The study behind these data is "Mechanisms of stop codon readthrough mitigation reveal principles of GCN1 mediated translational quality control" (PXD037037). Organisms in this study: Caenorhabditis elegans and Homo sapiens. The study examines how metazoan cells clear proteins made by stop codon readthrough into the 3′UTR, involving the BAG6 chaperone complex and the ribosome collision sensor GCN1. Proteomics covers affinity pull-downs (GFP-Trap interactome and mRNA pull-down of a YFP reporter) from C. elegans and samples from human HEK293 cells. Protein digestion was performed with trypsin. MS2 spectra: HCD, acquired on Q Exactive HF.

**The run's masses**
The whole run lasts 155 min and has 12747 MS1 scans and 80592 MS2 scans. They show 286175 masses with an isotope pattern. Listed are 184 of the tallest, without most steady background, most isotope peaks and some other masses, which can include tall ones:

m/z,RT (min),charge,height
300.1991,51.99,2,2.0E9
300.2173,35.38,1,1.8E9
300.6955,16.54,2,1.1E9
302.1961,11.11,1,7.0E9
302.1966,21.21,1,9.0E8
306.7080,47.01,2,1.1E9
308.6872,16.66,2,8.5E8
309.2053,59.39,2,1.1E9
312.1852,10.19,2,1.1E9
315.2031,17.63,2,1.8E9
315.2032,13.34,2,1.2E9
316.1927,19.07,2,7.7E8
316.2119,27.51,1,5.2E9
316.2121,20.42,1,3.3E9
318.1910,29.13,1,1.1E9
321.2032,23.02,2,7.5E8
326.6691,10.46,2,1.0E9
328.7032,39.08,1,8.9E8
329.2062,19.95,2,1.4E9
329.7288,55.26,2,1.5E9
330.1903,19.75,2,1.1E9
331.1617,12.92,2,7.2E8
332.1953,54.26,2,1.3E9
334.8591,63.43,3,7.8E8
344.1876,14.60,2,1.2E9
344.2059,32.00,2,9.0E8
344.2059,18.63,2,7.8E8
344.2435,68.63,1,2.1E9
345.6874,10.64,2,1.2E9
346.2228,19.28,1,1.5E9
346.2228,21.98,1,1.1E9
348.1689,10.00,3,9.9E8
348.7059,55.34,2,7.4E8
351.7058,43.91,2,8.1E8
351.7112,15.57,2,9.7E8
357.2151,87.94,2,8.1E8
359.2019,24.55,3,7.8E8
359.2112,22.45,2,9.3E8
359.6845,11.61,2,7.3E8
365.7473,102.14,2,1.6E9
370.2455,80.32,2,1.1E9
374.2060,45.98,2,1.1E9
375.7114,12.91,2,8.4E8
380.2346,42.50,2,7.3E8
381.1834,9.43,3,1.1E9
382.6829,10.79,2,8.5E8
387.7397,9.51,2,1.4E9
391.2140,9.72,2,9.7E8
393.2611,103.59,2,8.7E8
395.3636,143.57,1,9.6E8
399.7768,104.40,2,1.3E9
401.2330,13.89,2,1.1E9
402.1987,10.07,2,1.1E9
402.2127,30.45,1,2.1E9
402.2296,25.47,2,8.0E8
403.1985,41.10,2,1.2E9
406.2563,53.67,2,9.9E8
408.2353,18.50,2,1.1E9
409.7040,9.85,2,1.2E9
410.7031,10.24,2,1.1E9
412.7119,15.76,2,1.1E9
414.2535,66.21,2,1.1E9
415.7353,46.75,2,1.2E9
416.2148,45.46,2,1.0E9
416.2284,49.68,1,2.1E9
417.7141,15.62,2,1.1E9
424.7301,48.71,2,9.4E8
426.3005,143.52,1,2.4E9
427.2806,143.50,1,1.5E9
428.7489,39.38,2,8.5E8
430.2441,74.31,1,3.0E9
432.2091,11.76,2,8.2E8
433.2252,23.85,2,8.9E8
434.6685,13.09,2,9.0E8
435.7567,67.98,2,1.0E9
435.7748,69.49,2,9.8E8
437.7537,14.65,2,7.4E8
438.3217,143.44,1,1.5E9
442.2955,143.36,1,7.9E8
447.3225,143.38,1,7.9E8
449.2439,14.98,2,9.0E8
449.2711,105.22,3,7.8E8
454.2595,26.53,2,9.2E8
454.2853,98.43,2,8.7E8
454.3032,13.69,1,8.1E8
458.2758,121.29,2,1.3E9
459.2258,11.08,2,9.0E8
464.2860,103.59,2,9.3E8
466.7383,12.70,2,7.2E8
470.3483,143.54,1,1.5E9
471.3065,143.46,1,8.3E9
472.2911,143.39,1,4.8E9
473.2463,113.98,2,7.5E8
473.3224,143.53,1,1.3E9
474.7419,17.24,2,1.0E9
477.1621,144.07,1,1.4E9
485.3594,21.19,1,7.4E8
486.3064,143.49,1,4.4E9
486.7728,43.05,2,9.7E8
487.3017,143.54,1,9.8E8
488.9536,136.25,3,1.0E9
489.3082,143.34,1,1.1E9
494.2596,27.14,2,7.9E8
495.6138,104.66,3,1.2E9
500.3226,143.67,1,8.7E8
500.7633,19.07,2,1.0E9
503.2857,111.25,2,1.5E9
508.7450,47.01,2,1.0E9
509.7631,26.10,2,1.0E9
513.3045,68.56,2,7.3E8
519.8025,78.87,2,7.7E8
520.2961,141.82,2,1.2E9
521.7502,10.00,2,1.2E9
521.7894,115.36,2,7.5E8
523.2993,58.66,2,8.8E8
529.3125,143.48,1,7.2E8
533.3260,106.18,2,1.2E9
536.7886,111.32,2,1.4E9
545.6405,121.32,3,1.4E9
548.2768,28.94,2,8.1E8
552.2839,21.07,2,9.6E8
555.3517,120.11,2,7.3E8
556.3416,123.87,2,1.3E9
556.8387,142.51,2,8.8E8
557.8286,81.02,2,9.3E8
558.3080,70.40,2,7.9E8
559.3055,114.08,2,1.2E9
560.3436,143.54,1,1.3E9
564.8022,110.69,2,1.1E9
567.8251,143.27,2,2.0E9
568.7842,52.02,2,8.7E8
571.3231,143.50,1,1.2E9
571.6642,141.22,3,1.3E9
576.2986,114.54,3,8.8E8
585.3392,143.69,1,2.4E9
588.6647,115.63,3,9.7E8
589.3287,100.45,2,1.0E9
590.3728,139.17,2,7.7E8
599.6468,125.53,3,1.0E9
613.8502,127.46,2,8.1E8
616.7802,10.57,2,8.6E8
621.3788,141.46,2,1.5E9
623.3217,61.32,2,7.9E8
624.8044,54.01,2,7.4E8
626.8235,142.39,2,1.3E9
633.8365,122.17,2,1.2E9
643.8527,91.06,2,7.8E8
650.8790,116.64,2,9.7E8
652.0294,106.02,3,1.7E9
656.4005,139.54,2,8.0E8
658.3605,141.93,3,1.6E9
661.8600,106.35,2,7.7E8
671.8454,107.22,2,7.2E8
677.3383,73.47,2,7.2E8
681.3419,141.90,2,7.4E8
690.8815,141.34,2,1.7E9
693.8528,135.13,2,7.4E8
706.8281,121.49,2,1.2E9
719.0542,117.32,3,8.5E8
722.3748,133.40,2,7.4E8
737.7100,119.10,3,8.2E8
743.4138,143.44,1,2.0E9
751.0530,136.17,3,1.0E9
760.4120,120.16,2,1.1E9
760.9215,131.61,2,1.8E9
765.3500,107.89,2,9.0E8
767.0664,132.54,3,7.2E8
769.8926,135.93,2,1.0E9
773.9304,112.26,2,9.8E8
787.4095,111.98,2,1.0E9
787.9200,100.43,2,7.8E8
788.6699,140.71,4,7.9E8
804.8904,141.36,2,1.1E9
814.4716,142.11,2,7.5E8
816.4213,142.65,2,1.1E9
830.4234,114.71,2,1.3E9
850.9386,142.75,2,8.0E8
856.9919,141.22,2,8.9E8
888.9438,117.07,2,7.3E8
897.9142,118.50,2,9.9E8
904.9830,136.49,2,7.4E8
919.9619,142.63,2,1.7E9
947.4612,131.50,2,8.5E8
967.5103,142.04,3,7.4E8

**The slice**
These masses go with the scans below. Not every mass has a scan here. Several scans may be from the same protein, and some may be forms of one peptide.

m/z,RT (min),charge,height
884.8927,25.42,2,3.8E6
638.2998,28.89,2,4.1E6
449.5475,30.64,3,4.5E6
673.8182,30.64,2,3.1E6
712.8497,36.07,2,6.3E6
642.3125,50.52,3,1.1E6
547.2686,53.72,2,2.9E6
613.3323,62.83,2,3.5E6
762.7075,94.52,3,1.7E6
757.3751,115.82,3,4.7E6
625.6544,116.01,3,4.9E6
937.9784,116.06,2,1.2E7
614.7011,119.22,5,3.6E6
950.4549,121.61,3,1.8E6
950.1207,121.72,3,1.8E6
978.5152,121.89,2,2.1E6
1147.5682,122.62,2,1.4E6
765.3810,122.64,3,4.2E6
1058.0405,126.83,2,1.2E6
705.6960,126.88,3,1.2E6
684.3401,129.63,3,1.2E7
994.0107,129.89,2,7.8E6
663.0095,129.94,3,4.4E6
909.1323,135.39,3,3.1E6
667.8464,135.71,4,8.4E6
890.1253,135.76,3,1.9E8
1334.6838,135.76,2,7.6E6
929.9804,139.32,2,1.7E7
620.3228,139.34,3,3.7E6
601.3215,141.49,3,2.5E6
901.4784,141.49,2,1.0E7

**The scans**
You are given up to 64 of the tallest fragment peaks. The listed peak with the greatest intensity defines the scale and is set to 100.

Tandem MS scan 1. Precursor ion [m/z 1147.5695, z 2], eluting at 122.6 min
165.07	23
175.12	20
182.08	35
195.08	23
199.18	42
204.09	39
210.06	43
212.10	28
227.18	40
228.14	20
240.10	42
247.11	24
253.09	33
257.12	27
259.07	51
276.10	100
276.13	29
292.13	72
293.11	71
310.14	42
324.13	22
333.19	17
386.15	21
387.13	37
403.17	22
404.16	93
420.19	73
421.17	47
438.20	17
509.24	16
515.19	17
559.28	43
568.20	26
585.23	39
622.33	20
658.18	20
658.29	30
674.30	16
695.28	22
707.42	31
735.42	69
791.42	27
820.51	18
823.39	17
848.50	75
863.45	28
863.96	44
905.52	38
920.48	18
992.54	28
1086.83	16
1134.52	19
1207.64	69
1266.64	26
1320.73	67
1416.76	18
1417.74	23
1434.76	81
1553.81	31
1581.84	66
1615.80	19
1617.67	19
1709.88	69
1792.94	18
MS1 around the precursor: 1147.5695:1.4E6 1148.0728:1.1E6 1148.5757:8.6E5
First choice: LLATQAHLGSTNLNFQM[Oxidation]QQY - confident, 99%
Protein: Small ribosomal subunit protein uS2 (rps-0, P46769)
Ions assigned: 276.10 = internal QM[Oxidation]; 404.16 = internal QM[Oxidation]Q; 1434.76 = b14; 848.50 = b8; 420.19 = y3-H2O; 292.13 = y2-H2O; 293.11 = y2-NH3; 1709.88 = b16; 1207.64 = b12; 735.42 = b7; 1320.73 = b13; 1581.84 = b15; 421.17 = y3-NH3; 310.14 = y2; 199.18 = a2; 227.18 = b2; 585.23 = y4; 905.52 = b9; 182.08 = y1; 276.13 = internal FQ; 992.54 = b10; 257.12 = internal QQ; 791.42 = b15^2+; 568.20 = y4-NH3; 1417.74 = b14-NH3; 228.14 = internal NL; 1416.76 = b14-H2O; 1792.94 = b17-CH4SO; 438.20 = y3

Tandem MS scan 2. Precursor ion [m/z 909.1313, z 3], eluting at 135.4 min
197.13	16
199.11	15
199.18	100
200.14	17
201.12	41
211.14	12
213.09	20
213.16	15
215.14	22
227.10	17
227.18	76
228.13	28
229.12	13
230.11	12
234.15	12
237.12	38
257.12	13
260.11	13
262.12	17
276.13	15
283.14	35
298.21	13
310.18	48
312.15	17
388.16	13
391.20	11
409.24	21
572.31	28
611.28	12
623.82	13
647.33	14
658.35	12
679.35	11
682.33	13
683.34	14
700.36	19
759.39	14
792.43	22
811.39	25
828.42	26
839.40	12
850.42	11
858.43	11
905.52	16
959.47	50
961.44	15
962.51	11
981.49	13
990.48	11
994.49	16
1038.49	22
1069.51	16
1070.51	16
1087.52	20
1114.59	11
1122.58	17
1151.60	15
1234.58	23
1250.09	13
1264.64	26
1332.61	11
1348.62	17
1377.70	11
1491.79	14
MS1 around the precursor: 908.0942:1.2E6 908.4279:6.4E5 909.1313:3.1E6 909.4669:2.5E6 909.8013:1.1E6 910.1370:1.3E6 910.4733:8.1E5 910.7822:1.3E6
First choice: LLATQAH[Carbamidomethyl]LGSTNLNFQMQQYVYK - leaning, 70%
Protein: Small ribosomal subunit protein uS2 (rps-0, P46769), if the peptide is right
Ions assigned: 199.18 = a2; 227.18 = b2; 959.47 = y7; 310.18 = y2; 228.13 = internal NL; 572.31 = y4; 828.42 = y6; 811.39 = y6-NH3; 1234.58 = y9; 792.43 = b7; 409.24 = y3; 1087.52 = y8; 700.36 = y5; 200.14 = internal NL-CO; 1348.62 = y10; 262.12 = internal NF; 905.52 = b8; 1070.51 = y8-NH3; 276.13 = internal FQ; 1491.79 = b14; 683.34 = y5-NH3; 623.82 = b12-H2O^2+; 1250.09 = y21^2+; 388.16 = internal QMQ; 298.21 = b3; 260.11 = internal QM; 257.12 = internal QQ; 230.11 = internal TQ; 391.20 = internal QYV

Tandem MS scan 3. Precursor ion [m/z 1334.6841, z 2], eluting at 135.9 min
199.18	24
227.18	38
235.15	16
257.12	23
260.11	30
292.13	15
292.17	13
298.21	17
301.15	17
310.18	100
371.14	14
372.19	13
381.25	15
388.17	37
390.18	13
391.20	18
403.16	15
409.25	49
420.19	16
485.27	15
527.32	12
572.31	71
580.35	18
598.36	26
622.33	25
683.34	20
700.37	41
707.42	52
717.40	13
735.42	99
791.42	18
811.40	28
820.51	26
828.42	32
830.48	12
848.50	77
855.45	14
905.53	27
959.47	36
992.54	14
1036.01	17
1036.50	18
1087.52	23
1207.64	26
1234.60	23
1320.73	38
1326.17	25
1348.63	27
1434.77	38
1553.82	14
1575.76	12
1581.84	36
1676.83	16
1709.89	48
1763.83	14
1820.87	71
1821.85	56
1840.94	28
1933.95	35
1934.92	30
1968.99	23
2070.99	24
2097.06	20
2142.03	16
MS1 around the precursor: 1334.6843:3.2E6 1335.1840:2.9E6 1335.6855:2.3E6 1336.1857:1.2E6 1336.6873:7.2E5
Compared with scan 1, this peptide measures about 374.23 Da heavier. Recurring here: that scan's b9, b10, b12, b13, b14, b15, b15^2+ and b16. Moved by the same mass: scan 1's y4 to 959.47 (y7 here).
First choice: LLATQAHLGSTNLNFQMQQYVYK - confident, 99%
Protein: Small ribosomal subunit protein uS2 (rps-0, P46769)
Ions assigned: 310.18 = y2; 735.42 = b7; 848.50 = b8; 572.31 = y4; 1820.87 = y15; 707.42 = a7; 409.25 = y3; 1709.89 = b16; 700.37 = y5; 1434.77 = b14; 227.18 = b2; 1320.73 = b13; 388.17 = internal QMQ; 959.47 = y7; 1581.84 = b15; 1933.95 = y16; 828.42 = y6; 260.11 = internal QM; 811.40 = y6-NH3; 1840.94 = b17; 1348.63 = y10; 905.53 = b9; 820.51 = a8; 598.36 = b6; 1207.64 = b12; 1326.17 = parent-NH3^2+; 2070.99 = y17; 199.18 = a2; 1234.60 = y9; 257.12 = internal QQ; 1087.52 = y8; 1968.99 = b18; 2097.06 = b19; 683.34 = y5-NH3; 391.20 = internal QYV; 791.42 = b15^2+; 580.35 = b6-H2O; 298.21 = b3; 1036.01 = y17^2+; 301.15 = internal ATQ; 420.19 = internal QQY; 1676.83 = y13; 2142.03 = y18; 292.13 = internal QY; 381.25 = b4-H2O; 992.54 = b10; 1763.83 = y14; 855.45 = b16^2+; 372.19 = internal ATQA; 390.18 = internal NFQ; 292.17 = y2-H2O; 717.40 = b7-H2O; 527.32 = b5; 830.48 = b8-H2O; 1575.76 = y12

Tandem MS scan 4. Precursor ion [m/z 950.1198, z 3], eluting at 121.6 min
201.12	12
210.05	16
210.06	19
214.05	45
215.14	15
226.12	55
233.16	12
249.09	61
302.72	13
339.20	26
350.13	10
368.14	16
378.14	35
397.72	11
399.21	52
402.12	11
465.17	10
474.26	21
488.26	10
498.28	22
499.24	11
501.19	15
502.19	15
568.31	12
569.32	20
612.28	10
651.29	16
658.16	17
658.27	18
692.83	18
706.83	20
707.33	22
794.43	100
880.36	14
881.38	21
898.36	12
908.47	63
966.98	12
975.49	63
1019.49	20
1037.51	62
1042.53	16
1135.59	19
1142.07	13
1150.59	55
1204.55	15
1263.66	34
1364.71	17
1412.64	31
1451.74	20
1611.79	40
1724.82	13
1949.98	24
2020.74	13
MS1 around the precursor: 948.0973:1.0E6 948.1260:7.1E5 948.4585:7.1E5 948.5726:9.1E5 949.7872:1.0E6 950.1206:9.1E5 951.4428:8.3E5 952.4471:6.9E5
First choice: TM[Oxidation]ESTFGQPQLC[Carbamidomethyl]STLLENPQAVSHR as its M+1 isotope - confident, 98%
Protein: Leucine-rich repeat-containing protein egg-6 (egg-6, P90920)
Ions assigned: 794.43 = y7; 908.47 = y8; 975.49 = y17^2+; 1037.51 = y9; 249.09 = b2; 226.12 = internal QP; 1150.59 = y10; 399.21 = y3; 1611.79 = y14; 378.14 = b3; 1263.66 = y11; 339.20 = internal PQL; 1949.98 = y17; 498.28 = y4; 1451.74 = y13; 569.32 = y5; 1019.49 = y9-H2O; 1364.71 = y12; 215.14 = internal TL; 880.36 = b8-H2O; 898.36 = b8; 966.98 = y17-NH3^2+; 397.72 = y7^2+; 465.17 = b4; 350.13 = a3

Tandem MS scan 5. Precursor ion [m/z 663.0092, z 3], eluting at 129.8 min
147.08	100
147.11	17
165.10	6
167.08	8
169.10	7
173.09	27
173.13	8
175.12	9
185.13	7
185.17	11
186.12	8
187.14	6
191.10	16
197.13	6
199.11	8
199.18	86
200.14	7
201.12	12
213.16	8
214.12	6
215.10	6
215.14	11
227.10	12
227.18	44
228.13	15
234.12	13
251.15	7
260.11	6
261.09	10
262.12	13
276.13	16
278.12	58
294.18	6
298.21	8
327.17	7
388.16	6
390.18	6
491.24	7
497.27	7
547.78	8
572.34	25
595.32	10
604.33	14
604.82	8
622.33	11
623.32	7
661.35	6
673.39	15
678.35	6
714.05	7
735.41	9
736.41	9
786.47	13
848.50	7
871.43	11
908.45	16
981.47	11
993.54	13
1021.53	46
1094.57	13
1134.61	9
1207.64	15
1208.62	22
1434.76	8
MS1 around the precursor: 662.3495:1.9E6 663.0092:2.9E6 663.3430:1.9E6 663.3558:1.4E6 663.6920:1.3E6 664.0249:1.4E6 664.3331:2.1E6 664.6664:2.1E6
Against scan 3, this peptide measures about 681.35 Da lighter. Shared peaks include scan 3's b2, b3, b7, b8, b12 and b14. Moved by the same mass: that scan's y6 to 147.08 (y1 here), y7 to 278.12 (y2 here).
First choice: LLATQAHLGSTNLNFQMQ - fairly confident, 90%
Protein: Small ribosomal subunit protein uS2 (rps-0, P46769)
Ions assigned: 147.08 = y1; 199.18 = a2; 278.12 = y2; 227.18 = b2; 1207.64 = b12; 604.33 = b12^2+; 595.32 = b12-H2O^2+; 261.09 = y2-NH3; 735.41 = b7; 298.21 = b3; 1434.76 = b14; 848.50 = b8; 390.18 = internal NFQ; 388.16 = y3-H2O; 260.11 = y2-H2O

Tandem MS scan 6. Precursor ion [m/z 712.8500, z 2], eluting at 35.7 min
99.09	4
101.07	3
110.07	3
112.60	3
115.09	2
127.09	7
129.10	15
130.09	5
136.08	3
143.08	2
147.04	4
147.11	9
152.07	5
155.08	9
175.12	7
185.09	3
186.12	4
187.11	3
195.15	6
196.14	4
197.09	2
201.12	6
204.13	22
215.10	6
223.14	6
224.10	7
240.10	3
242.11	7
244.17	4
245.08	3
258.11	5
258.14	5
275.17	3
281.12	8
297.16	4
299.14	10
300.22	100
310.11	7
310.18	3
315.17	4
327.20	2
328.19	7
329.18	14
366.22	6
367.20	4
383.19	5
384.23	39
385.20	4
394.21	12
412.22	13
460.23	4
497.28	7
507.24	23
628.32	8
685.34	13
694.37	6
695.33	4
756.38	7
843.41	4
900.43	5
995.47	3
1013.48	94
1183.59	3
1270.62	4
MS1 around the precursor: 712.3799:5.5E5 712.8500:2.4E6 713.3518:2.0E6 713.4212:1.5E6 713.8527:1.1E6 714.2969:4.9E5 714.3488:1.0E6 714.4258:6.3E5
First choice: GPSGLP[Oxidation]GSAGPAGGNGR - fairly confident, 90%
Protein: Cuticle collagen 19 (col-19, P18835)
Ions assigned: 1013.48 = y12; 384.23 = a5; 507.24 = y12^2+; 412.22 = b5; 685.34 = y8; 394.21 = b5-H2O; 299.14 = b4; 155.08 = b2; 628.32 = y7; 281.12 = b4-H2O; 127.09 = a2; 224.10 = b3-H2O; 242.11 = b3; 175.12 = y1; 756.38 = y9; 900.43 = y11; 258.11 = internal P[Oxidation]GS; 258.14 = internal SGL; 385.20 = y4-H2O; 297.16 = internal AGPA; 843.41 = y10; 1270.62 = y15; 460.23 = y5; 1183.59 = y14; 240.10 = internal P[Oxidation]GS-H2O; 995.47 = y12-H2O; 185.09 = internal PS

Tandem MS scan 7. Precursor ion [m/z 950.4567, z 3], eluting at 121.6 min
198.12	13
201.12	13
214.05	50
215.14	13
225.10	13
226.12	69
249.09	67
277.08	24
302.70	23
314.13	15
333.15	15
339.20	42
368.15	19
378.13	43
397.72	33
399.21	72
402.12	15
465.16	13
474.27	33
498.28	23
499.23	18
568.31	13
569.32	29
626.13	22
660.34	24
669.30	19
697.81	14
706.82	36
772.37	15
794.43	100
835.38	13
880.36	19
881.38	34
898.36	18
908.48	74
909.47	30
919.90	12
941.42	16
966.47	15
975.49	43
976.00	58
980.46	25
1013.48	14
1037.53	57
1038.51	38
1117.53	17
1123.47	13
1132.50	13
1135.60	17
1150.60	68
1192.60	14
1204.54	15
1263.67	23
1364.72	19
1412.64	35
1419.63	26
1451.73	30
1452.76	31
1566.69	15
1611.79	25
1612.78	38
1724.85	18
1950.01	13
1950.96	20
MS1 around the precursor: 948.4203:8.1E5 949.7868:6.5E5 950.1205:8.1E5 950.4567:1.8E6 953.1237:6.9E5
First choice: TM[Oxidation]ESTFGQPQLC[Carbamidomethyl]STLLENPQAVSHR as its M+2 isotope - confident, 99%
Protein: Leucine-rich repeat-containing protein egg-6 (egg-6, P90920)
Ions assigned: 794.43 = y7; 908.48 = y8; 399.21 = y3; 226.12 = internal QP; 1150.60 = y10; 249.09 = b2; 976.00 = y17^2+ iso1; 1037.53 = y9; 378.13 = b3; 975.49 = y17^2+; 339.20 = internal PQL; 1612.78 = y14 iso1; 397.72 = y7^2+; 569.32 = y5; 1419.63 = b13-CH4SO; 1611.79 = y14; 277.08 = internal M[Oxidation]E; 498.28 = y4; 1263.67 = y11; 1364.72 = y12; 880.36 = b8-H2O; 499.23 = internal PQLC[Carbamidomethyl]; 1724.85 = y15; 898.36 = b8; 966.47 = y17-H2O^2+; 314.13 = b3-CH4SO; 333.15 = internal FGQ; 465.16 = b4; 1123.47 = b10; 1950.01 = y17; 225.10 = internal SH; 215.14 = internal TL; 198.12 = internal QP-CO

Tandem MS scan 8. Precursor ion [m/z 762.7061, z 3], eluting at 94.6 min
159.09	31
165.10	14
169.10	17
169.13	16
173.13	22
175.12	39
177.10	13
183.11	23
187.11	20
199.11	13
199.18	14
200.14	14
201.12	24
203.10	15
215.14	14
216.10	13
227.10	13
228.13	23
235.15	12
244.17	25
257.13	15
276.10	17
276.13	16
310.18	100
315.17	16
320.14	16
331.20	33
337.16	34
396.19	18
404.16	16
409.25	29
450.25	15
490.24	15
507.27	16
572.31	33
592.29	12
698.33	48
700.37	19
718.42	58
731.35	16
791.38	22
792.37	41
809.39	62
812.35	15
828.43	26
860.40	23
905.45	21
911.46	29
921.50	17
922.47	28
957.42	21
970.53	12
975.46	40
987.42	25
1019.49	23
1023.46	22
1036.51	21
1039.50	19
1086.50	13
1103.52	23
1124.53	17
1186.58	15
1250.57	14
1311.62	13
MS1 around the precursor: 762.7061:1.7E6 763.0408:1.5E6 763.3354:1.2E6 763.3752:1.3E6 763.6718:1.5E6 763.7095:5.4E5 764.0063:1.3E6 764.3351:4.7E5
Relative to scan 3, this peptide measures about 382.26 Da lighter. Shared peaks include scan 3's y2, y3, y4, y5 and y6.
First choice: QAHLGSTNLNFQM[Oxidation]QQYVYK - confident, 99%
Protein: Small ribosomal subunit protein uS2 (rps-0, P46769)
Ions assigned: 310.18 = y2; 809.39 = b8; 792.37 = b8-NH3; 975.46 = y7; 337.16 = b3; 572.31 = y4; 911.46 = y7-CH4SO; 409.25 = y3; 922.47 = b9; 828.43 = y6; 1019.49 = b10-NH3; 1103.52 = y8; 228.13 = internal NL; 791.38 = b8-H2O; 905.45 = b9-NH3; 1036.51 = b10; 700.37 = y5; 396.19 = b8-H2O^2+; 276.10 = internal QM[Oxidation]; 320.14 = b3-NH3; 507.27 = b5; 276.13 = internal FQ; 404.16 = internal QM[Oxidation]Q; 490.24 = b5-NH3; 1186.58 = y9-CH4SO; 257.13 = internal QQ; 450.25 = b4; 200.14 = internal NL-CO; 1250.57 = y9; 1086.50 = y8-NH3; 1311.62 = b12; 216.10 = internal TN; 592.29 = b11^2+

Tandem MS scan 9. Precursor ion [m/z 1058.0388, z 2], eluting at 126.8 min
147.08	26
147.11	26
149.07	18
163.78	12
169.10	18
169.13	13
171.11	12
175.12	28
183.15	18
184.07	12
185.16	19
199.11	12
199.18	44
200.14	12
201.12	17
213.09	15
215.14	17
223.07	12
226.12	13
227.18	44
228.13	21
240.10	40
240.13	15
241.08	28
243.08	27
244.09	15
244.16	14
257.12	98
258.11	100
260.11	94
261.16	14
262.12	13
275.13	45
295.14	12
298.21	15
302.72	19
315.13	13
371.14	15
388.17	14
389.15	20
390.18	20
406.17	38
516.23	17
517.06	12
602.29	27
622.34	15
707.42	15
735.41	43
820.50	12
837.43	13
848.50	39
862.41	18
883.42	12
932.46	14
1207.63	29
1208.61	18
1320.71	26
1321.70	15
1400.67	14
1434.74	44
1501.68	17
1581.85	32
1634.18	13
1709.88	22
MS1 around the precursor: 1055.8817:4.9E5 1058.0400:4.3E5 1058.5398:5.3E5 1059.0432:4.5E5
Relative to scan 5, this peptide measures about 128.06 Da heavier. Shared peaks include scan 5's b2, b3, b7, b8, b12, b14 and y1. Moved by the same mass: that scan's y2 to 406.17 (y3 here).
First choice: LLATQAHLGSTNLNFQMQQ - confident, 99%
Protein: Small ribosomal subunit protein uS2 (rps-0, P46769)
Ions assigned: 258.11 = y2-NH3; 257.12 = y2-H2O; 275.13 = y2; 227.18 = b2; 199.18 = a2; 1434.74 = b14; 735.41 = b7; 848.50 = b8; 406.17 = y3; 1581.85 = b15; 1207.63 = b12; 1320.71 = b13; 147.08 = y1; 1709.88 = b16; 389.15 = y3-NH3; 707.42 = a7; 298.21 = b3; 820.50 = a8

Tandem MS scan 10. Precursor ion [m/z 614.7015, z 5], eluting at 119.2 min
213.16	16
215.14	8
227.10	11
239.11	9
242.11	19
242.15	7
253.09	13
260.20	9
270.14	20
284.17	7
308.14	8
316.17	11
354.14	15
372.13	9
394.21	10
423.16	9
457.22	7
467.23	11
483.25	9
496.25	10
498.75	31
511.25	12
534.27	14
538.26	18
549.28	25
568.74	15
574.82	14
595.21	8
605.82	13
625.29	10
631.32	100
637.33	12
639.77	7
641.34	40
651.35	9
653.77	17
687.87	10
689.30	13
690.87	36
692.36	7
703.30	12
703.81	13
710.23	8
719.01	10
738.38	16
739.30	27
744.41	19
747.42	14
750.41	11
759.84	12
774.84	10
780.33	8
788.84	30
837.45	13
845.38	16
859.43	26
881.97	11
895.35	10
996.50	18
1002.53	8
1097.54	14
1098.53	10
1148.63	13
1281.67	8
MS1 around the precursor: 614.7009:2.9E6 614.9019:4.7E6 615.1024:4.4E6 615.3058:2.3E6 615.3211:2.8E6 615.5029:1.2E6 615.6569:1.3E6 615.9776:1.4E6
First choice: GNP[Oxidation]GHDGDDGKP[Oxidation]GAP[Oxidation]GVIVAITHDIPGGC[Carbamidomethyl]IK - doubtful, 30%
Protein: Cuticle collagen 19 (col-19, P18835), if the peptide is right
Ions assigned: 631.32 = y6; 641.34 = y12^2+; 690.87 = y13^2+; 498.75 = y9^2+; 788.84 = b17^2+; 739.30 = b16^2+; 859.43 = y8; 549.28 = y10^2+; 270.14 = internal P[Oxidation]GV; 744.41 = y7; 242.11 = internal P[Oxidation]GA; 996.50 = y9; 213.16 = internal VI; 845.38 = b18^2+; 354.14 = internal THD; 534.27 = y5; 747.42 = y14^2+; 1097.54 = y10; 605.82 = y11^2+; 253.09 = internal HD; 511.25 = internal P[Oxidation]GAP[Oxidation]GV; 467.23 = internal ITHD; 881.97 = y17^2+; 316.17 = y6^2+; 423.16 = internal P[Oxidation]GHD; 260.20 = y2; 372.13 = internal PGGC[Carbamidomethyl]; 239.11 = internal TH; 595.21 = internal P[Oxidation]GHDGD; 215.14 = internal IT; 1002.53 = y20^2+; 1281.67 = y12; 308.14 = internal P[Oxidation]GH; 780.33 = b17-NH3^2+; 242.15 = internal KP[Oxidation]

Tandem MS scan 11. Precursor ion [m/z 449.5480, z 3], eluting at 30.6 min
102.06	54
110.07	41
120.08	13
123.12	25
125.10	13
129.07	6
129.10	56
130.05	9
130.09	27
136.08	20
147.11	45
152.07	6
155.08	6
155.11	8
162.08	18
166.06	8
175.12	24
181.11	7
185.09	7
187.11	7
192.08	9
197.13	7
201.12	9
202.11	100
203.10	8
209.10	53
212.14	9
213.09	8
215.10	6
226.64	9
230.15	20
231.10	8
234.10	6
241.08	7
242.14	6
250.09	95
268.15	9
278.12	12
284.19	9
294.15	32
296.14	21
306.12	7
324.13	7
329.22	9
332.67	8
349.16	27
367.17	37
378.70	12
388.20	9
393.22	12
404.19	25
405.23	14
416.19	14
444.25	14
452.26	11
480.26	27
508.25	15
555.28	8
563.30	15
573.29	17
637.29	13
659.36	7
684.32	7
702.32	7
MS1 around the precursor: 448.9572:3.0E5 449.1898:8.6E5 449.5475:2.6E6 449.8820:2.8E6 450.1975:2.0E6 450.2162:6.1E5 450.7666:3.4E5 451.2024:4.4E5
First choice: AHSALTEEDVM[Oxidation]K - confident, 99%
Protein: Small ribosomal subunit protein uS2 (rps-0, P46769)
Ions assigned: 129.10 = y1-H2O; 102.06 = immonium E; 209.10 = b2; 147.11 = y1; 110.07 = immonium H; 367.17 = b4; 294.15 = y2; 349.16 = b4-H2O; 130.09 = y1-NH3; 480.26 = b5; 296.14 = b3; 230.15 = y2-CH4SO; 573.29 = y5-CH4SO; 508.25 = y4; 563.30 = b6-H2O; 444.25 = y4-CH4SO; 637.29 = y5; 393.22 = y3; 452.26 = a5; 329.22 = y3-CH4SO; 181.11 = a2

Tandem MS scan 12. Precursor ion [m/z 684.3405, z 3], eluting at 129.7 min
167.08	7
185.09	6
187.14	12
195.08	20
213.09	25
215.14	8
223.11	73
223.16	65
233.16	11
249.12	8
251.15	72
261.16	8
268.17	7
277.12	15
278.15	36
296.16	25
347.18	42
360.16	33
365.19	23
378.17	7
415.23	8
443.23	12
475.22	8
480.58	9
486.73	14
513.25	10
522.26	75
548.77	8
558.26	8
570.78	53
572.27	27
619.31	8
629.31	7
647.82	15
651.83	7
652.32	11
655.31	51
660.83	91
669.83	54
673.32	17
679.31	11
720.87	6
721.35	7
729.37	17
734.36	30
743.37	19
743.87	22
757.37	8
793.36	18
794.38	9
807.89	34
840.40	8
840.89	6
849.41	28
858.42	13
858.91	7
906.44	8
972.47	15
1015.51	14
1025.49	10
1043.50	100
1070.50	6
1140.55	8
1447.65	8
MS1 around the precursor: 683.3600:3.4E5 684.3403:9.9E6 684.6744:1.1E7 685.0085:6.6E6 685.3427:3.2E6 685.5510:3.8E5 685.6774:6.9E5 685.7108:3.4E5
First choice: HINPTGHTNAPPTFETLFG - confident, 99%
Protein: Cuticle collagen 19 (col-19, P18835)
Ions assigned: 1043.50 = b10; 660.83 = b13-H2O^2+; 522.26 = b10^2+; 223.11 = y2; 251.15 = b2; 223.16 = a2; 669.83 = b13^2+; 570.78 = b11^2+; 347.18 = b3-H2O; 278.15 = internal PPT-H2O; 807.89 = b15^2+; 360.16 = internal TFE-H2O; 734.36 = b14-H2O^2+; 849.41 = b16-H2O^2+; 572.27 = internal PPTFE; 296.16 = internal PPT; 365.19 = b3; 743.87 = b14^2+ iso1; 743.37 = b14^2+; 673.32 = internal PPTFET; 972.47 = b9; 277.12 = internal FE; 1015.51 = a10; 486.73 = b9^2+; 858.42 = b8; 187.14 = internal TL-CO; 443.23 = internal PPTF; 233.16 = internal LF-CO; 513.25 = b10-H2O^2+; 1025.49 = b10-H2O; 1140.55 = b11; 619.31 = b12^2+; 261.16 = internal LF; 249.12 = internal TF; 475.22 = internal PTFE; 757.37 = b7; 215.14 = internal TL; 906.44 = b17-NH3^2+; 840.40 = b8-H2O; 378.17 = internal TFE

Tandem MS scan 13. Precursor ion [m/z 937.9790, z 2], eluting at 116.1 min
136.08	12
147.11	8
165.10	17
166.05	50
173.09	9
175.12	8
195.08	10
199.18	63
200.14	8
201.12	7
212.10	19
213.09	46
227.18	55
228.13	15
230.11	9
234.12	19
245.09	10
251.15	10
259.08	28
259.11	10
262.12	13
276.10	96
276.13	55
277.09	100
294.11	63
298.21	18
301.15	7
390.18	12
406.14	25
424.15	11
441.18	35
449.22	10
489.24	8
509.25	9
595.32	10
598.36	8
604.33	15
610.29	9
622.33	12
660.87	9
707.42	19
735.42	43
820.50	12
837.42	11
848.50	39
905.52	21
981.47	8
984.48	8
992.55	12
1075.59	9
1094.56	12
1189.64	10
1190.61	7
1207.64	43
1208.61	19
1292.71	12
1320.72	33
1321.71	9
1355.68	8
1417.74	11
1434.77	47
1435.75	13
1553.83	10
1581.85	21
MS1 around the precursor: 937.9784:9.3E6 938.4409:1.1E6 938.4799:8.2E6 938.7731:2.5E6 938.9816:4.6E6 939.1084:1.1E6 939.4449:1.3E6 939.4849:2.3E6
Relative to scan 1, the neutral mass is about 419.18 Da lighter. The peaks in common include that scan's b7, b8, b9, b10, b12, b13, b14 and b15. Moved by the same mass: scan 1's y4 to 166.05 (y1 here).
First choice: LLATQAHLGSTNLNFQM[Oxidation] - confident, 99%
Protein: Small ribosomal subunit protein uS2 (rps-0, P46769)
Ions assigned: 277.09 = y2-NH3; 276.10 = y2-H2O; 294.11 = y2; 199.18 = a2; 227.18 = b2; 276.13 = internal FQ; 166.05 = y1; 1434.77 = b14; 735.42 = b7; 1207.64 = b12; 848.50 = b8; 441.18 = y3; 1320.72 = b13; 1581.85 = b15; 905.52 = b9; 707.42 = a7; 234.12 = internal NF-CO; 298.21 = b3; 604.33 = b12^2+; 228.13 = internal NL; 262.12 = internal NF; 992.55 = b10; 820.50 = a8; 390.18 = internal NFQ; 1417.74 = b14-NH3; 424.15 = y3-NH3; 251.15 = internal HL; 595.32 = b12-H2O^2+; 1189.64 = b12-H2O; 173.09 = internal AT; 230.11 = y2-CH4SO; 660.87 = b13^2+; 1075.59 = b11-H2O; 200.14 = internal NL-CO; 598.36 = b6; 301.15 = internal ATQ

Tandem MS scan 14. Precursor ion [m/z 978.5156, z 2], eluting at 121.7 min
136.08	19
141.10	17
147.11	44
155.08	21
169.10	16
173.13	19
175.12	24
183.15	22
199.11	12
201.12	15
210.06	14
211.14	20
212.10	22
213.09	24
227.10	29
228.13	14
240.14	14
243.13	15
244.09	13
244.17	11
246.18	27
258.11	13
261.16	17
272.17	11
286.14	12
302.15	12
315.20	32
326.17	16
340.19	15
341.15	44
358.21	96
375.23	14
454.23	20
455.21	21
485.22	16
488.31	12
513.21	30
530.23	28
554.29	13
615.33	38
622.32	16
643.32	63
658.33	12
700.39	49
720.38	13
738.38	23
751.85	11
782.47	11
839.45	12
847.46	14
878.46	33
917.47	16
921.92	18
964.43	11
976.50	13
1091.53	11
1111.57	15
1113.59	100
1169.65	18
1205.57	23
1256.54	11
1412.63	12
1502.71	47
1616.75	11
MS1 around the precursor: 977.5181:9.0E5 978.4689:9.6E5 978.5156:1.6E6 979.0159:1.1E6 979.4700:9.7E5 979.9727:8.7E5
First choice: SIPGFGGNIPVGTGASSVPNK - fairly confident, 90%
Protein: Leucine-rich repeat-containing protein egg-6 (egg-6, P90920)
Ions assigned: 1113.59 = y12; 358.21 = y3; 147.11 = y1; 878.46 = y19^2+; 530.23 = internal PGFGGN; 173.13 = a2; 261.16 = y2; 917.47 = y10; 201.12 = b2; 302.15 = internal PGF

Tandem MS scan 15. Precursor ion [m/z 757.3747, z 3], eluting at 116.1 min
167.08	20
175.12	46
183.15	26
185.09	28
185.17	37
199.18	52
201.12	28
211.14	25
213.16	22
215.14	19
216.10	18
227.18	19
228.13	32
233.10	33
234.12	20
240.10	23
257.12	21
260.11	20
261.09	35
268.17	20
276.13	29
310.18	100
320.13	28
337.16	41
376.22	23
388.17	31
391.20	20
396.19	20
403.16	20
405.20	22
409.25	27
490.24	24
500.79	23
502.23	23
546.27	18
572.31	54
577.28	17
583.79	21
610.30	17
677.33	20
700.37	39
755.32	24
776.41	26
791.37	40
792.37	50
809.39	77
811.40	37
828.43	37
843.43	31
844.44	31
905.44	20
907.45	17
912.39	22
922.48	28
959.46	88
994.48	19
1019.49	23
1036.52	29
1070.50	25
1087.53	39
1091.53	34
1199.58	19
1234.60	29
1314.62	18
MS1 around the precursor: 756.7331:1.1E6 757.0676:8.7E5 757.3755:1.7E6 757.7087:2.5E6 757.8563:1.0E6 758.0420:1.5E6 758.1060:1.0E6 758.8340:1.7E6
Compared with scan 8, the neutral mass is about 15.99 Da lighter. Shared peaks include scan 8's b8, b9, b10, y2, y3, y4, y5 and y6. Moved by the same mass: scan 8's y7 to 959.46, y8 to 1087.53, y9 to 1234.60.
First choice: QAHLGSTNLNFQMQQYVYK - confident, 99%
Protein: Small ribosomal subunit protein uS2 (rps-0, P46769)
Ions assigned: 310.18 = y2; 959.46 = y7; 809.39 = b8; 572.31 = y4; 792.37 = b8-NH3; 337.16 = b3; 791.37 = b8-H2O; 700.37 = y5; 1087.53 = y8; 828.43 = y6; 811.40 = y6-NH3; 228.13 = internal NL; 388.17 = internal QMQ; 276.13 = internal FQ; 1036.52 = b10; 1234.60 = y9; 922.48 = b9; 320.13 = b3-NH3; 409.25 = y3; 1070.50 = y8-NH3; 490.24 = b5-NH3; 1019.49 = b10-NH3; 405.20 = b8^2+; 257.12 = internal QQ; 583.79 = b11-NH3^2+; 905.44 = b9-NH3; 260.11 = internal QM; 391.20 = internal QYV; 396.19 = b8-H2O^2+; 677.33 = b7-H2O; 216.10 = internal TN; 577.28 = b6-NH3

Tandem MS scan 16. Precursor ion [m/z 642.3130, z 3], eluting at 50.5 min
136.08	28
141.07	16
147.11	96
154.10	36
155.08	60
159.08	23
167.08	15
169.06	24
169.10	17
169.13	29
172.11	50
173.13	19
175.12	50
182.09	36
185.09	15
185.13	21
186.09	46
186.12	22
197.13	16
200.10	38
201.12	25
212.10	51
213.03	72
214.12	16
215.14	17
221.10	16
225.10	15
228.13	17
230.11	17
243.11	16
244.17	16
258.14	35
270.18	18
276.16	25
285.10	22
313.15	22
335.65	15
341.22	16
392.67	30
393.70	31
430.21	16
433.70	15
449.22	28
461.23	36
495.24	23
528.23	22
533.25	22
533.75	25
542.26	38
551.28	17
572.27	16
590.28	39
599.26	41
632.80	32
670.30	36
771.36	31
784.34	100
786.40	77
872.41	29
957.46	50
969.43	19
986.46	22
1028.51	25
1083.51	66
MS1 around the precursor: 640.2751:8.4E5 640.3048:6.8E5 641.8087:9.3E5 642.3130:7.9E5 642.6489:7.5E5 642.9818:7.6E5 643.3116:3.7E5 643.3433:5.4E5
First choice: M[Oxidation]HTAAAANLAGNPVEGQEK - confident, 99%
Protein: Leucine-rich repeat-containing protein egg-6 (egg-6, P90920)
Ions assigned: 784.34 = b8; 147.11 = y1; 786.40 = y7; 957.46 = y9; 599.26 = b6; 590.28 = y5; 461.23 = y4; 670.30 = b7; 258.14 = y2-H2O; 393.70 = y7^2+; 392.67 = b8^2+; 449.22 = b9^2+; 276.16 = y2; 1028.51 = y10; 528.23 = b5; 285.10 = b2; 243.11 = internal AGN; 572.27 = y5-H2O; 214.12 = internal AAA; 221.10 = b2-CH4SO; 335.65 = b7^2+

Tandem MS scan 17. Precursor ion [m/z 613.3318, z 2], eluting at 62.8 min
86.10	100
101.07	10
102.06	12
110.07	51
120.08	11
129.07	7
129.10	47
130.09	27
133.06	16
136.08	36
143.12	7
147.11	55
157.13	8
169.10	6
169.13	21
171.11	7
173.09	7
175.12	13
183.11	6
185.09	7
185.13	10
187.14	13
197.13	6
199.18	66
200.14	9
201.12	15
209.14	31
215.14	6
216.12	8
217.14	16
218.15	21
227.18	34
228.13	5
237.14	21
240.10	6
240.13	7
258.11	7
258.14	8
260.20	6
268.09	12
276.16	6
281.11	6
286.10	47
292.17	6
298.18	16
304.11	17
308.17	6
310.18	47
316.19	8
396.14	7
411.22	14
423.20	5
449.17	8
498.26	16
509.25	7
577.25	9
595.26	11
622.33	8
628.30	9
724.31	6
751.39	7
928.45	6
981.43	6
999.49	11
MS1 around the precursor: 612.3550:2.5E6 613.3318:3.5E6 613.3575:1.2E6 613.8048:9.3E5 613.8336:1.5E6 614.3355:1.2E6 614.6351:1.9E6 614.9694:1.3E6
First choice: LLATQAHLGSTN - doubtful, 35%
Protein: Small ribosomal subunit protein uS2 (rps-0, P46769), if the peptide is right
Ions assigned: 86.10 = immonium L/I; 199.18 = a2; 110.07 = immonium H; 227.18 = b2; 304.11 = y3-NH3; 133.06 = y1; 999.49 = y10; 101.07 = immonium Q; 628.30 = y6; 258.14 = internal LGS; 240.13 = internal LGS-H2O; 928.45 = y9; 308.17 = internal HLG

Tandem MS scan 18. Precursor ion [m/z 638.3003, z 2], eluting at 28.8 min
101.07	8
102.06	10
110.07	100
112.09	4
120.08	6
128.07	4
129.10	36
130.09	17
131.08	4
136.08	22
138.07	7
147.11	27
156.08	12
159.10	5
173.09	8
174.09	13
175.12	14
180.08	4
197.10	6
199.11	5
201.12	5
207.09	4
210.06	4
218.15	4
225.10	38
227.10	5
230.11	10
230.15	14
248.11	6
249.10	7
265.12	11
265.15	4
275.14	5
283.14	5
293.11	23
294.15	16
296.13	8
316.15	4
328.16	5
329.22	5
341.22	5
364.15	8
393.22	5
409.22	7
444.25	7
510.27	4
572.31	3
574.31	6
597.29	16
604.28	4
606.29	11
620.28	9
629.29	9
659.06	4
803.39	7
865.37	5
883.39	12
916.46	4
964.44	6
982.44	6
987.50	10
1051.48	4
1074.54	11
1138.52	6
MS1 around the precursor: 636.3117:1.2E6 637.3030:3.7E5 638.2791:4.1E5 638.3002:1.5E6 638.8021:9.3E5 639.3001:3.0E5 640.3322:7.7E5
Relative to scan 11, this peptide measures about 71.04 Da lighter. The peaks in common include that scan's y1, y2 and y3. Moved by the same mass: that scan's b3 to 225.10 (b2 here), b4 to 296.13 (b3 here), b5 to 409.22 (b4 here).
First choice: HSALTEEDVM[Oxidation]K - confident, 99%
Protein: Small ribosomal subunit protein uS2 (rps-0, P46769)
Ions assigned: 110.07 = immonium H; 225.10 = b2; 129.10 = y1-H2O; 147.11 = y1; 130.09 = y1-NH3; 294.15 = y2; 230.15 = y2-CH4SO; 883.39 = b8; 606.29 = parent-CH4SO^2+; 102.06 = immonium E; 987.50 = y9-CH4SO; 629.29 = parent-H2O^2+; 296.13 = b3; 444.25 = y4-CH4SO; 409.22 = b4; 982.44 = b9; 964.44 = b9-H2O; 1138.52 = y10; 197.10 = a2; 865.37 = b8-H2O; 393.22 = y3; 329.22 = y3-CH4SO; 1051.48 = y9; 916.46 = y8-CH4SO; 510.27 = b5; 207.09 = b2-H2O

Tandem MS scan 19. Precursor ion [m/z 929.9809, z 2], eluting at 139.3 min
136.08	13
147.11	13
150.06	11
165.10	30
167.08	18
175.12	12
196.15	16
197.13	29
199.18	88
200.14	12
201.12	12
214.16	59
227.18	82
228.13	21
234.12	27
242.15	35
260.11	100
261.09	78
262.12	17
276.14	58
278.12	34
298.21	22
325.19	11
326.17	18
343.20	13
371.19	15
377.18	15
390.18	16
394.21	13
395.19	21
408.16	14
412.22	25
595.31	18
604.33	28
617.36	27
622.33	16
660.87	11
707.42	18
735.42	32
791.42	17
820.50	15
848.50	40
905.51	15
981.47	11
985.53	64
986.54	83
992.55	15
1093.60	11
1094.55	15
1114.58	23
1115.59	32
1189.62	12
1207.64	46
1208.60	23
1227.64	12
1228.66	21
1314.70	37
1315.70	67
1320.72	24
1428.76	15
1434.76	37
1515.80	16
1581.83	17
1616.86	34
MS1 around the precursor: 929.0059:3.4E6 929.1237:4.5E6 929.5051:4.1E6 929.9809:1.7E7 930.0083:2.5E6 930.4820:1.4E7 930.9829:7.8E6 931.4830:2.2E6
Against scan 13, the neutral mass is about 16.00 Da lighter. Recurring here: scan 13's b9, b10, b12, b12^2+, b13, b13^2+, b14 and b15. Moved by the same mass: that scan's y1 to 150.06, y2 to 278.12.
First choice: LLATQAHLGSTNLNFQM - confident, 99%
Protein: Small ribosomal subunit protein uS2 (rps-0, P46769)
Ions assigned: 260.11 = y2-H2O; 199.18 = a2; 227.18 = b2; 261.09 = y2-NH3; 1207.64 = b12; 848.50 = b8; 1434.76 = b14; 278.12 = y2; 735.42 = b7; 604.33 = b12^2+; 1320.72 = b13; 298.21 = b3; 595.31 = b12-H2O^2+; 707.42 = a7; 791.42 = b15^2+; 1581.83 = b15; 390.18 = internal NFQ; 905.51 = b9; 992.55 = b10; 820.50 = a8; 408.16 = y3-NH3; 1189.62 = b12-H2O; 150.06 = y1; 1093.60 = b11; 660.87 = b13^2+

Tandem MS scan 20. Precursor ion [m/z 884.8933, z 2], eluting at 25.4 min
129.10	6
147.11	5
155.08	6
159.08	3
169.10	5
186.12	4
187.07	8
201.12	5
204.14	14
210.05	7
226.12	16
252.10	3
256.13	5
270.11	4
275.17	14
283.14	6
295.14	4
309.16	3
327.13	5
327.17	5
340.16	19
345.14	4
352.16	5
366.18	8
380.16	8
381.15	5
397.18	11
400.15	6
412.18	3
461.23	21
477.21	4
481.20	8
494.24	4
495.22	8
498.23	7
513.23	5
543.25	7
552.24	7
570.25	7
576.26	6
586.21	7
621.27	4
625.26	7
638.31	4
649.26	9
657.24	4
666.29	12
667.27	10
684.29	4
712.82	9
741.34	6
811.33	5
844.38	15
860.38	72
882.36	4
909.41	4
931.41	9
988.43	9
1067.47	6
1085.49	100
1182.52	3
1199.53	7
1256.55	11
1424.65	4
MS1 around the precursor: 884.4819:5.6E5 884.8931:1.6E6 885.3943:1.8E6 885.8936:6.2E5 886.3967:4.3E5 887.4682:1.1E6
First choice: GETGPAGNPGAP[Oxidation]GNDGEAGK - leaning, 70%
Protein: Cuticle collagen 19 (col-19, P18835), if the peptide is right
Ions assigned: 1085.49 = y12; 860.38 = y9; 461.23 = y5; 340.16 = internal PAGN; 226.12 = internal GPA; 204.14 = y2; 275.17 = y3; 666.29 = b8-H2O; 1256.55 = y14; 667.27 = b8-NH3; 931.41 = y10; 712.82 = y16^2+; 988.43 = y11; 187.07 = b2; 495.22 = b6-H2O; 586.21 = internal P[Oxidation]GNDGE; 552.24 = b7-H2O; 570.25 = b7; 543.25 = y12^2+; 1199.53 = y13; 741.34 = y17^2+; 400.15 = internal P[Oxidation]GND; 155.08 = internal GP; 129.10 = y1-H2O; 576.26 = y6; 283.14 = internal GPAG; 1067.47 = y12-H2O; 513.23 = b6; 169.10 = internal PA; 256.13 = internal TGP; 327.13 = b4-H2O; 327.17 = internal TGPA; 147.11 = y1; 909.41 = b11; 270.11 = b3-H2O; 684.29 = b8; 494.24 = internal PAGNPG; 345.14 = b4; 186.12 = y2-H2O; 1424.65 = y16; 159.08 = a2; 1182.52 = y13-NH3

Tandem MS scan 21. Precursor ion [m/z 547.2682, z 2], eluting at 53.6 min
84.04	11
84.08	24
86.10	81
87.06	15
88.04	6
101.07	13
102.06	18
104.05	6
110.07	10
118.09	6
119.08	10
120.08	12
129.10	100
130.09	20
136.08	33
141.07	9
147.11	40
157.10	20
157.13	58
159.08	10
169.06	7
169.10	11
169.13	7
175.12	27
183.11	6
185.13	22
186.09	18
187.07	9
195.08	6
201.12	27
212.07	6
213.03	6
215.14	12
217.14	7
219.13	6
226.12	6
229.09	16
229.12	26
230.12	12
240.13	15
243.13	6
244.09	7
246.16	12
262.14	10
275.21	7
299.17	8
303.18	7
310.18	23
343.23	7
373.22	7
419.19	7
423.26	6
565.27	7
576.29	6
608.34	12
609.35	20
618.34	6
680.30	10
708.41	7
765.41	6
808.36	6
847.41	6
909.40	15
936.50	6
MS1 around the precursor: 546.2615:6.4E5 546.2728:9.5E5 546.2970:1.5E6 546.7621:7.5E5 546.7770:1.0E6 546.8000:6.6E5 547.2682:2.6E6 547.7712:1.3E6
First choice: AITQDTW[Dioxidation]AR - leaning, 75%
Protein: Cuticle collagen 19 (col-19, P18835), if the peptide is right
Ions assigned: 86.10 = immonium L/I; 157.13 = a2; 175.12 = y1; 185.13 = b2; 909.40 = y7; 101.07 = immonium Q; 246.16 = y2; 84.04 = immonium Q-NH3; 680.30 = y5; 565.27 = y4; 88.04 = immonium D; 808.36 = y6

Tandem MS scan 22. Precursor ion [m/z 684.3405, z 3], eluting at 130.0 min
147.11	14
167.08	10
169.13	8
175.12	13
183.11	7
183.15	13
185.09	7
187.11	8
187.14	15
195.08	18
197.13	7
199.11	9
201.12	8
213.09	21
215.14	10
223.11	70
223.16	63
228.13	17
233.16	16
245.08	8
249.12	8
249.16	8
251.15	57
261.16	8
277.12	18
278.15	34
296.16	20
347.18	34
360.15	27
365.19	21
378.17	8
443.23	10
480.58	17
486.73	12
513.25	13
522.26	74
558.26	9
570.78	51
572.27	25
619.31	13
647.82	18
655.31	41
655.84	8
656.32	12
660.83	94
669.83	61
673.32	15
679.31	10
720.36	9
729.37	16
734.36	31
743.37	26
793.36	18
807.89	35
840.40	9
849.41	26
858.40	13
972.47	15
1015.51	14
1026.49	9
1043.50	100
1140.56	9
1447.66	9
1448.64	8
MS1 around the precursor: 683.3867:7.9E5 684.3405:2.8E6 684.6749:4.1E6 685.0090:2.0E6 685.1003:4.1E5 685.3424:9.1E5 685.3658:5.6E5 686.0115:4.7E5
The same precursor as scan 12 and at about the same time. Recurring here: that scan's b10^2+, b11, b11^2+, b12^2+, b13^2+, b14^2+, b15^2+ and y2.
First choice: HINPTGHTNAPPTFETLFG - confident, 99%
Protein: Cuticle collagen 19 (col-19, P18835)
Ions assigned: 1043.50 = b10; 660.83 = b13-H2O^2+; 522.26 = b10^2+; 223.11 = y2; 223.16 = a2; 669.83 = b13^2+; 251.15 = b2; 570.78 = b11^2+; 807.89 = b15^2+; 278.15 = internal PPT-H2O; 347.18 = b3-H2O; 734.36 = b14-H2O^2+; 360.15 = internal TFE-H2O; 743.37 = b14^2+; 849.41 = b16-H2O^2+; 572.27 = internal PPTFE; 365.19 = b3; 296.16 = internal PPT; 277.12 = internal FE; 228.13 = internal IN; 233.16 = internal LF-CO; 187.14 = internal TL-CO; 673.32 = internal PPTFET; 972.47 = b9; 1015.51 = a10; 619.31 = b12^2+; 513.25 = b10-H2O^2+; 486.73 = b9^2+; 443.23 = internal PPTF; 215.14 = internal TL; 840.40 = b8-H2O; 1140.56 = b11; 1026.49 = b10-NH3; 199.11 = internal PT; 261.16 = internal LF; 378.17 = internal TFE; 249.12 = internal TF; 197.13 = internal TL-H2O

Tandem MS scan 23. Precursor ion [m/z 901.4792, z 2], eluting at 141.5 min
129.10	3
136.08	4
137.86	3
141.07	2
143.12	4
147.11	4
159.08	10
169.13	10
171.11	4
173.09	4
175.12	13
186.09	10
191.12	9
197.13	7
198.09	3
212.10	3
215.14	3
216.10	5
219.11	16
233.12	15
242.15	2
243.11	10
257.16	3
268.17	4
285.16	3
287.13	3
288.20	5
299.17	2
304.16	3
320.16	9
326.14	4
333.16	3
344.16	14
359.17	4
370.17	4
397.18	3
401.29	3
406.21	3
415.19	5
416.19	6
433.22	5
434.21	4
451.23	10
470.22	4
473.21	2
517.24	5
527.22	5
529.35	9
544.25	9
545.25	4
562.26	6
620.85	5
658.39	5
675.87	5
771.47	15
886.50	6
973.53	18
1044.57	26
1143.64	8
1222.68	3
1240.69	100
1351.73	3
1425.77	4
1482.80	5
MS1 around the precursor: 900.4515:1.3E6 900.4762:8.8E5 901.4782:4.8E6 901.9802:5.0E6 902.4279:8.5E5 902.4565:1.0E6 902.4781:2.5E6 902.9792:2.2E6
First choice: FATGGQPVASDIEQLIR - confident, 99%
Protein: Leucine-rich repeat-containing protein egg-6 (egg-6, P90920)
Ions assigned: 1240.69 = y11; 1044.57 = y9; 973.53 = y8; 219.11 = b2; 771.47 = y6; 344.16 = internal TGGQ; 175.12 = y1; 159.08 = internal TG; 186.09 = internal GQ; 243.11 = internal GGQ; 169.13 = internal PV-CO; 529.35 = y4; 191.12 = a2; 544.25 = b6-H2O; 320.16 = b3; 1143.64 = y10; 197.13 = internal PV; 562.26 = b6; 886.50 = y7; 416.19 = b5-H2O; 216.10 = internal TGG; 658.39 = y5; 288.20 = y2; 1482.80 = y14; 675.87 = y12-H2O^2+; 620.85 = y11^2+; 143.12 = internal VA-CO; 434.21 = b5; 268.17 = internal PVA; 1425.77 = y13; 171.11 = internal VA; 359.17 = b4-H2O; 173.09 = internal AT; 406.21 = a5; 401.29 = y3; 1351.73 = y12-NH3; 1222.68 = y11-H2O; 287.13 = internal ATGG; 198.09 = internal TGG-H2O; 141.07 = internal TG-H2O; 242.15 = internal QL

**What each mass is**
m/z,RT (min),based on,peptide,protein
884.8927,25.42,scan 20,GETGPAGNPGAP[Oxidation]GNDGEAGK (uncertain),"col-19, if the peptide is right"
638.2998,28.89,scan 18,HSALTEEDVM[Oxidation]K,rps-0
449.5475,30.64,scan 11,AHSALTEEDVM[Oxidation]K,rps-0
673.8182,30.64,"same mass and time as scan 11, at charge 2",AHSALTEEDVM[Oxidation]K,rps-0
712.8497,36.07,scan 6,GPSGLP[Oxidation]GSAGPAGGNGR,col-19
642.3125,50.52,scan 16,M[Oxidation]HTAAAANLAGNPVEGQEK,egg-6
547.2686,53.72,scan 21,AITQDTW[Dioxidation]AR (uncertain),"col-19, if the peptide is right"
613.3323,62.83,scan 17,LLATQAHLGSTN (only a guess),"rps-0, if the peptide is right"
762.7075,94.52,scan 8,QAHLGSTNLNFQM[Oxidation]QQYVYK,rps-0
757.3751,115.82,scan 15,QAHLGSTNLNFQMQQYVYK,rps-0
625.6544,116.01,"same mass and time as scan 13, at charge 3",LLATQAHLGSTNLNFQM[Oxidation],rps-0
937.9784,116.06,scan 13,LLATQAHLGSTNLNFQM[Oxidation],rps-0
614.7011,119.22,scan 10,GNP[Oxidation]GHDGDDGKP[Oxidation]GAP[Oxidation]GVIVAITHDIPGGC[Carbamidomethyl]IK (only a guess),"col-19, if the peptide is right"
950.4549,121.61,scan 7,TM[Oxidation]ESTFGQPQLC[Carbamidomethyl]STLLENPQAVSHR as its M+2 isotope,egg-6
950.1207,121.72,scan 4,TM[Oxidation]ESTFGQPQLC[Carbamidomethyl]STLLENPQAVSHR as its M+1 isotope,egg-6
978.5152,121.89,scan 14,SIPGFGGNIPVGTGASSVPNK,egg-6
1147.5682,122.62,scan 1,LLATQAHLGSTNLNFQM[Oxidation]QQY,rps-0
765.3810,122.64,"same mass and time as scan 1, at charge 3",LLATQAHLGSTNLNFQM[Oxidation]QQY,rps-0
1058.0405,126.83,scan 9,LLATQAHLGSTNLNFQMQQ,rps-0
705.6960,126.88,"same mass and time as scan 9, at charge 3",LLATQAHLGSTNLNFQMQQ,rps-0
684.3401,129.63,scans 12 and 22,HINPTGHTNAPPTFETLFG,col-19
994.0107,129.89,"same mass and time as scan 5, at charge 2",LLATQAHLGSTNLNFQMQ,rps-0
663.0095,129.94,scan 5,LLATQAHLGSTNLNFQMQ,rps-0
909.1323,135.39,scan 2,LLATQAH[Carbamidomethyl]LGSTNLNFQMQQYVYK (uncertain),"rps-0, if the peptide is right"
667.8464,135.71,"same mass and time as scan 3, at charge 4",LLATQAHLGSTNLNFQMQQYVYK,rps-0
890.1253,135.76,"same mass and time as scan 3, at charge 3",LLATQAHLGSTNLNFQMQQYVYK,rps-0
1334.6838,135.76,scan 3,LLATQAHLGSTNLNFQMQQYVYK,rps-0
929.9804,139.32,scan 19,LLATQAHLGSTNLNFQM,rps-0
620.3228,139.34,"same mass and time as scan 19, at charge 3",LLATQAHLGSTNLNFQM,rps-0
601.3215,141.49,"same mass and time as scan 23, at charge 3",FATGGQPVASDIEQLIR,egg-6
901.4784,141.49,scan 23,FATGGQPVASDIEQLIR,egg-6

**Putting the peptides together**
- Scans 1, 3, 5, 8, 9, 11, 13, 15, 18 and 19: 8 peptides of Small ribosomal subunit protein uS2 (rps-0, P46769). These scans cover residues 6-40 of its 276 residues. Scans 2 and 17 may belong here too.
- Scans 4, 7, 14, 16 and 23: 4 peptides of Leucine-rich repeat-containing protein egg-6 (egg-6, P90920). These scans cover residues 555-575, 591-607, 660-678 and 934-958 of its 961 residues.
- Scans 6, 12 and 22: 2 peptides of Cuticle collagen 19 (col-19, P18835). These scans cover residues 59-77 and 153-169 of its 289 residues. Scans 10, 20 and 21 may belong here too.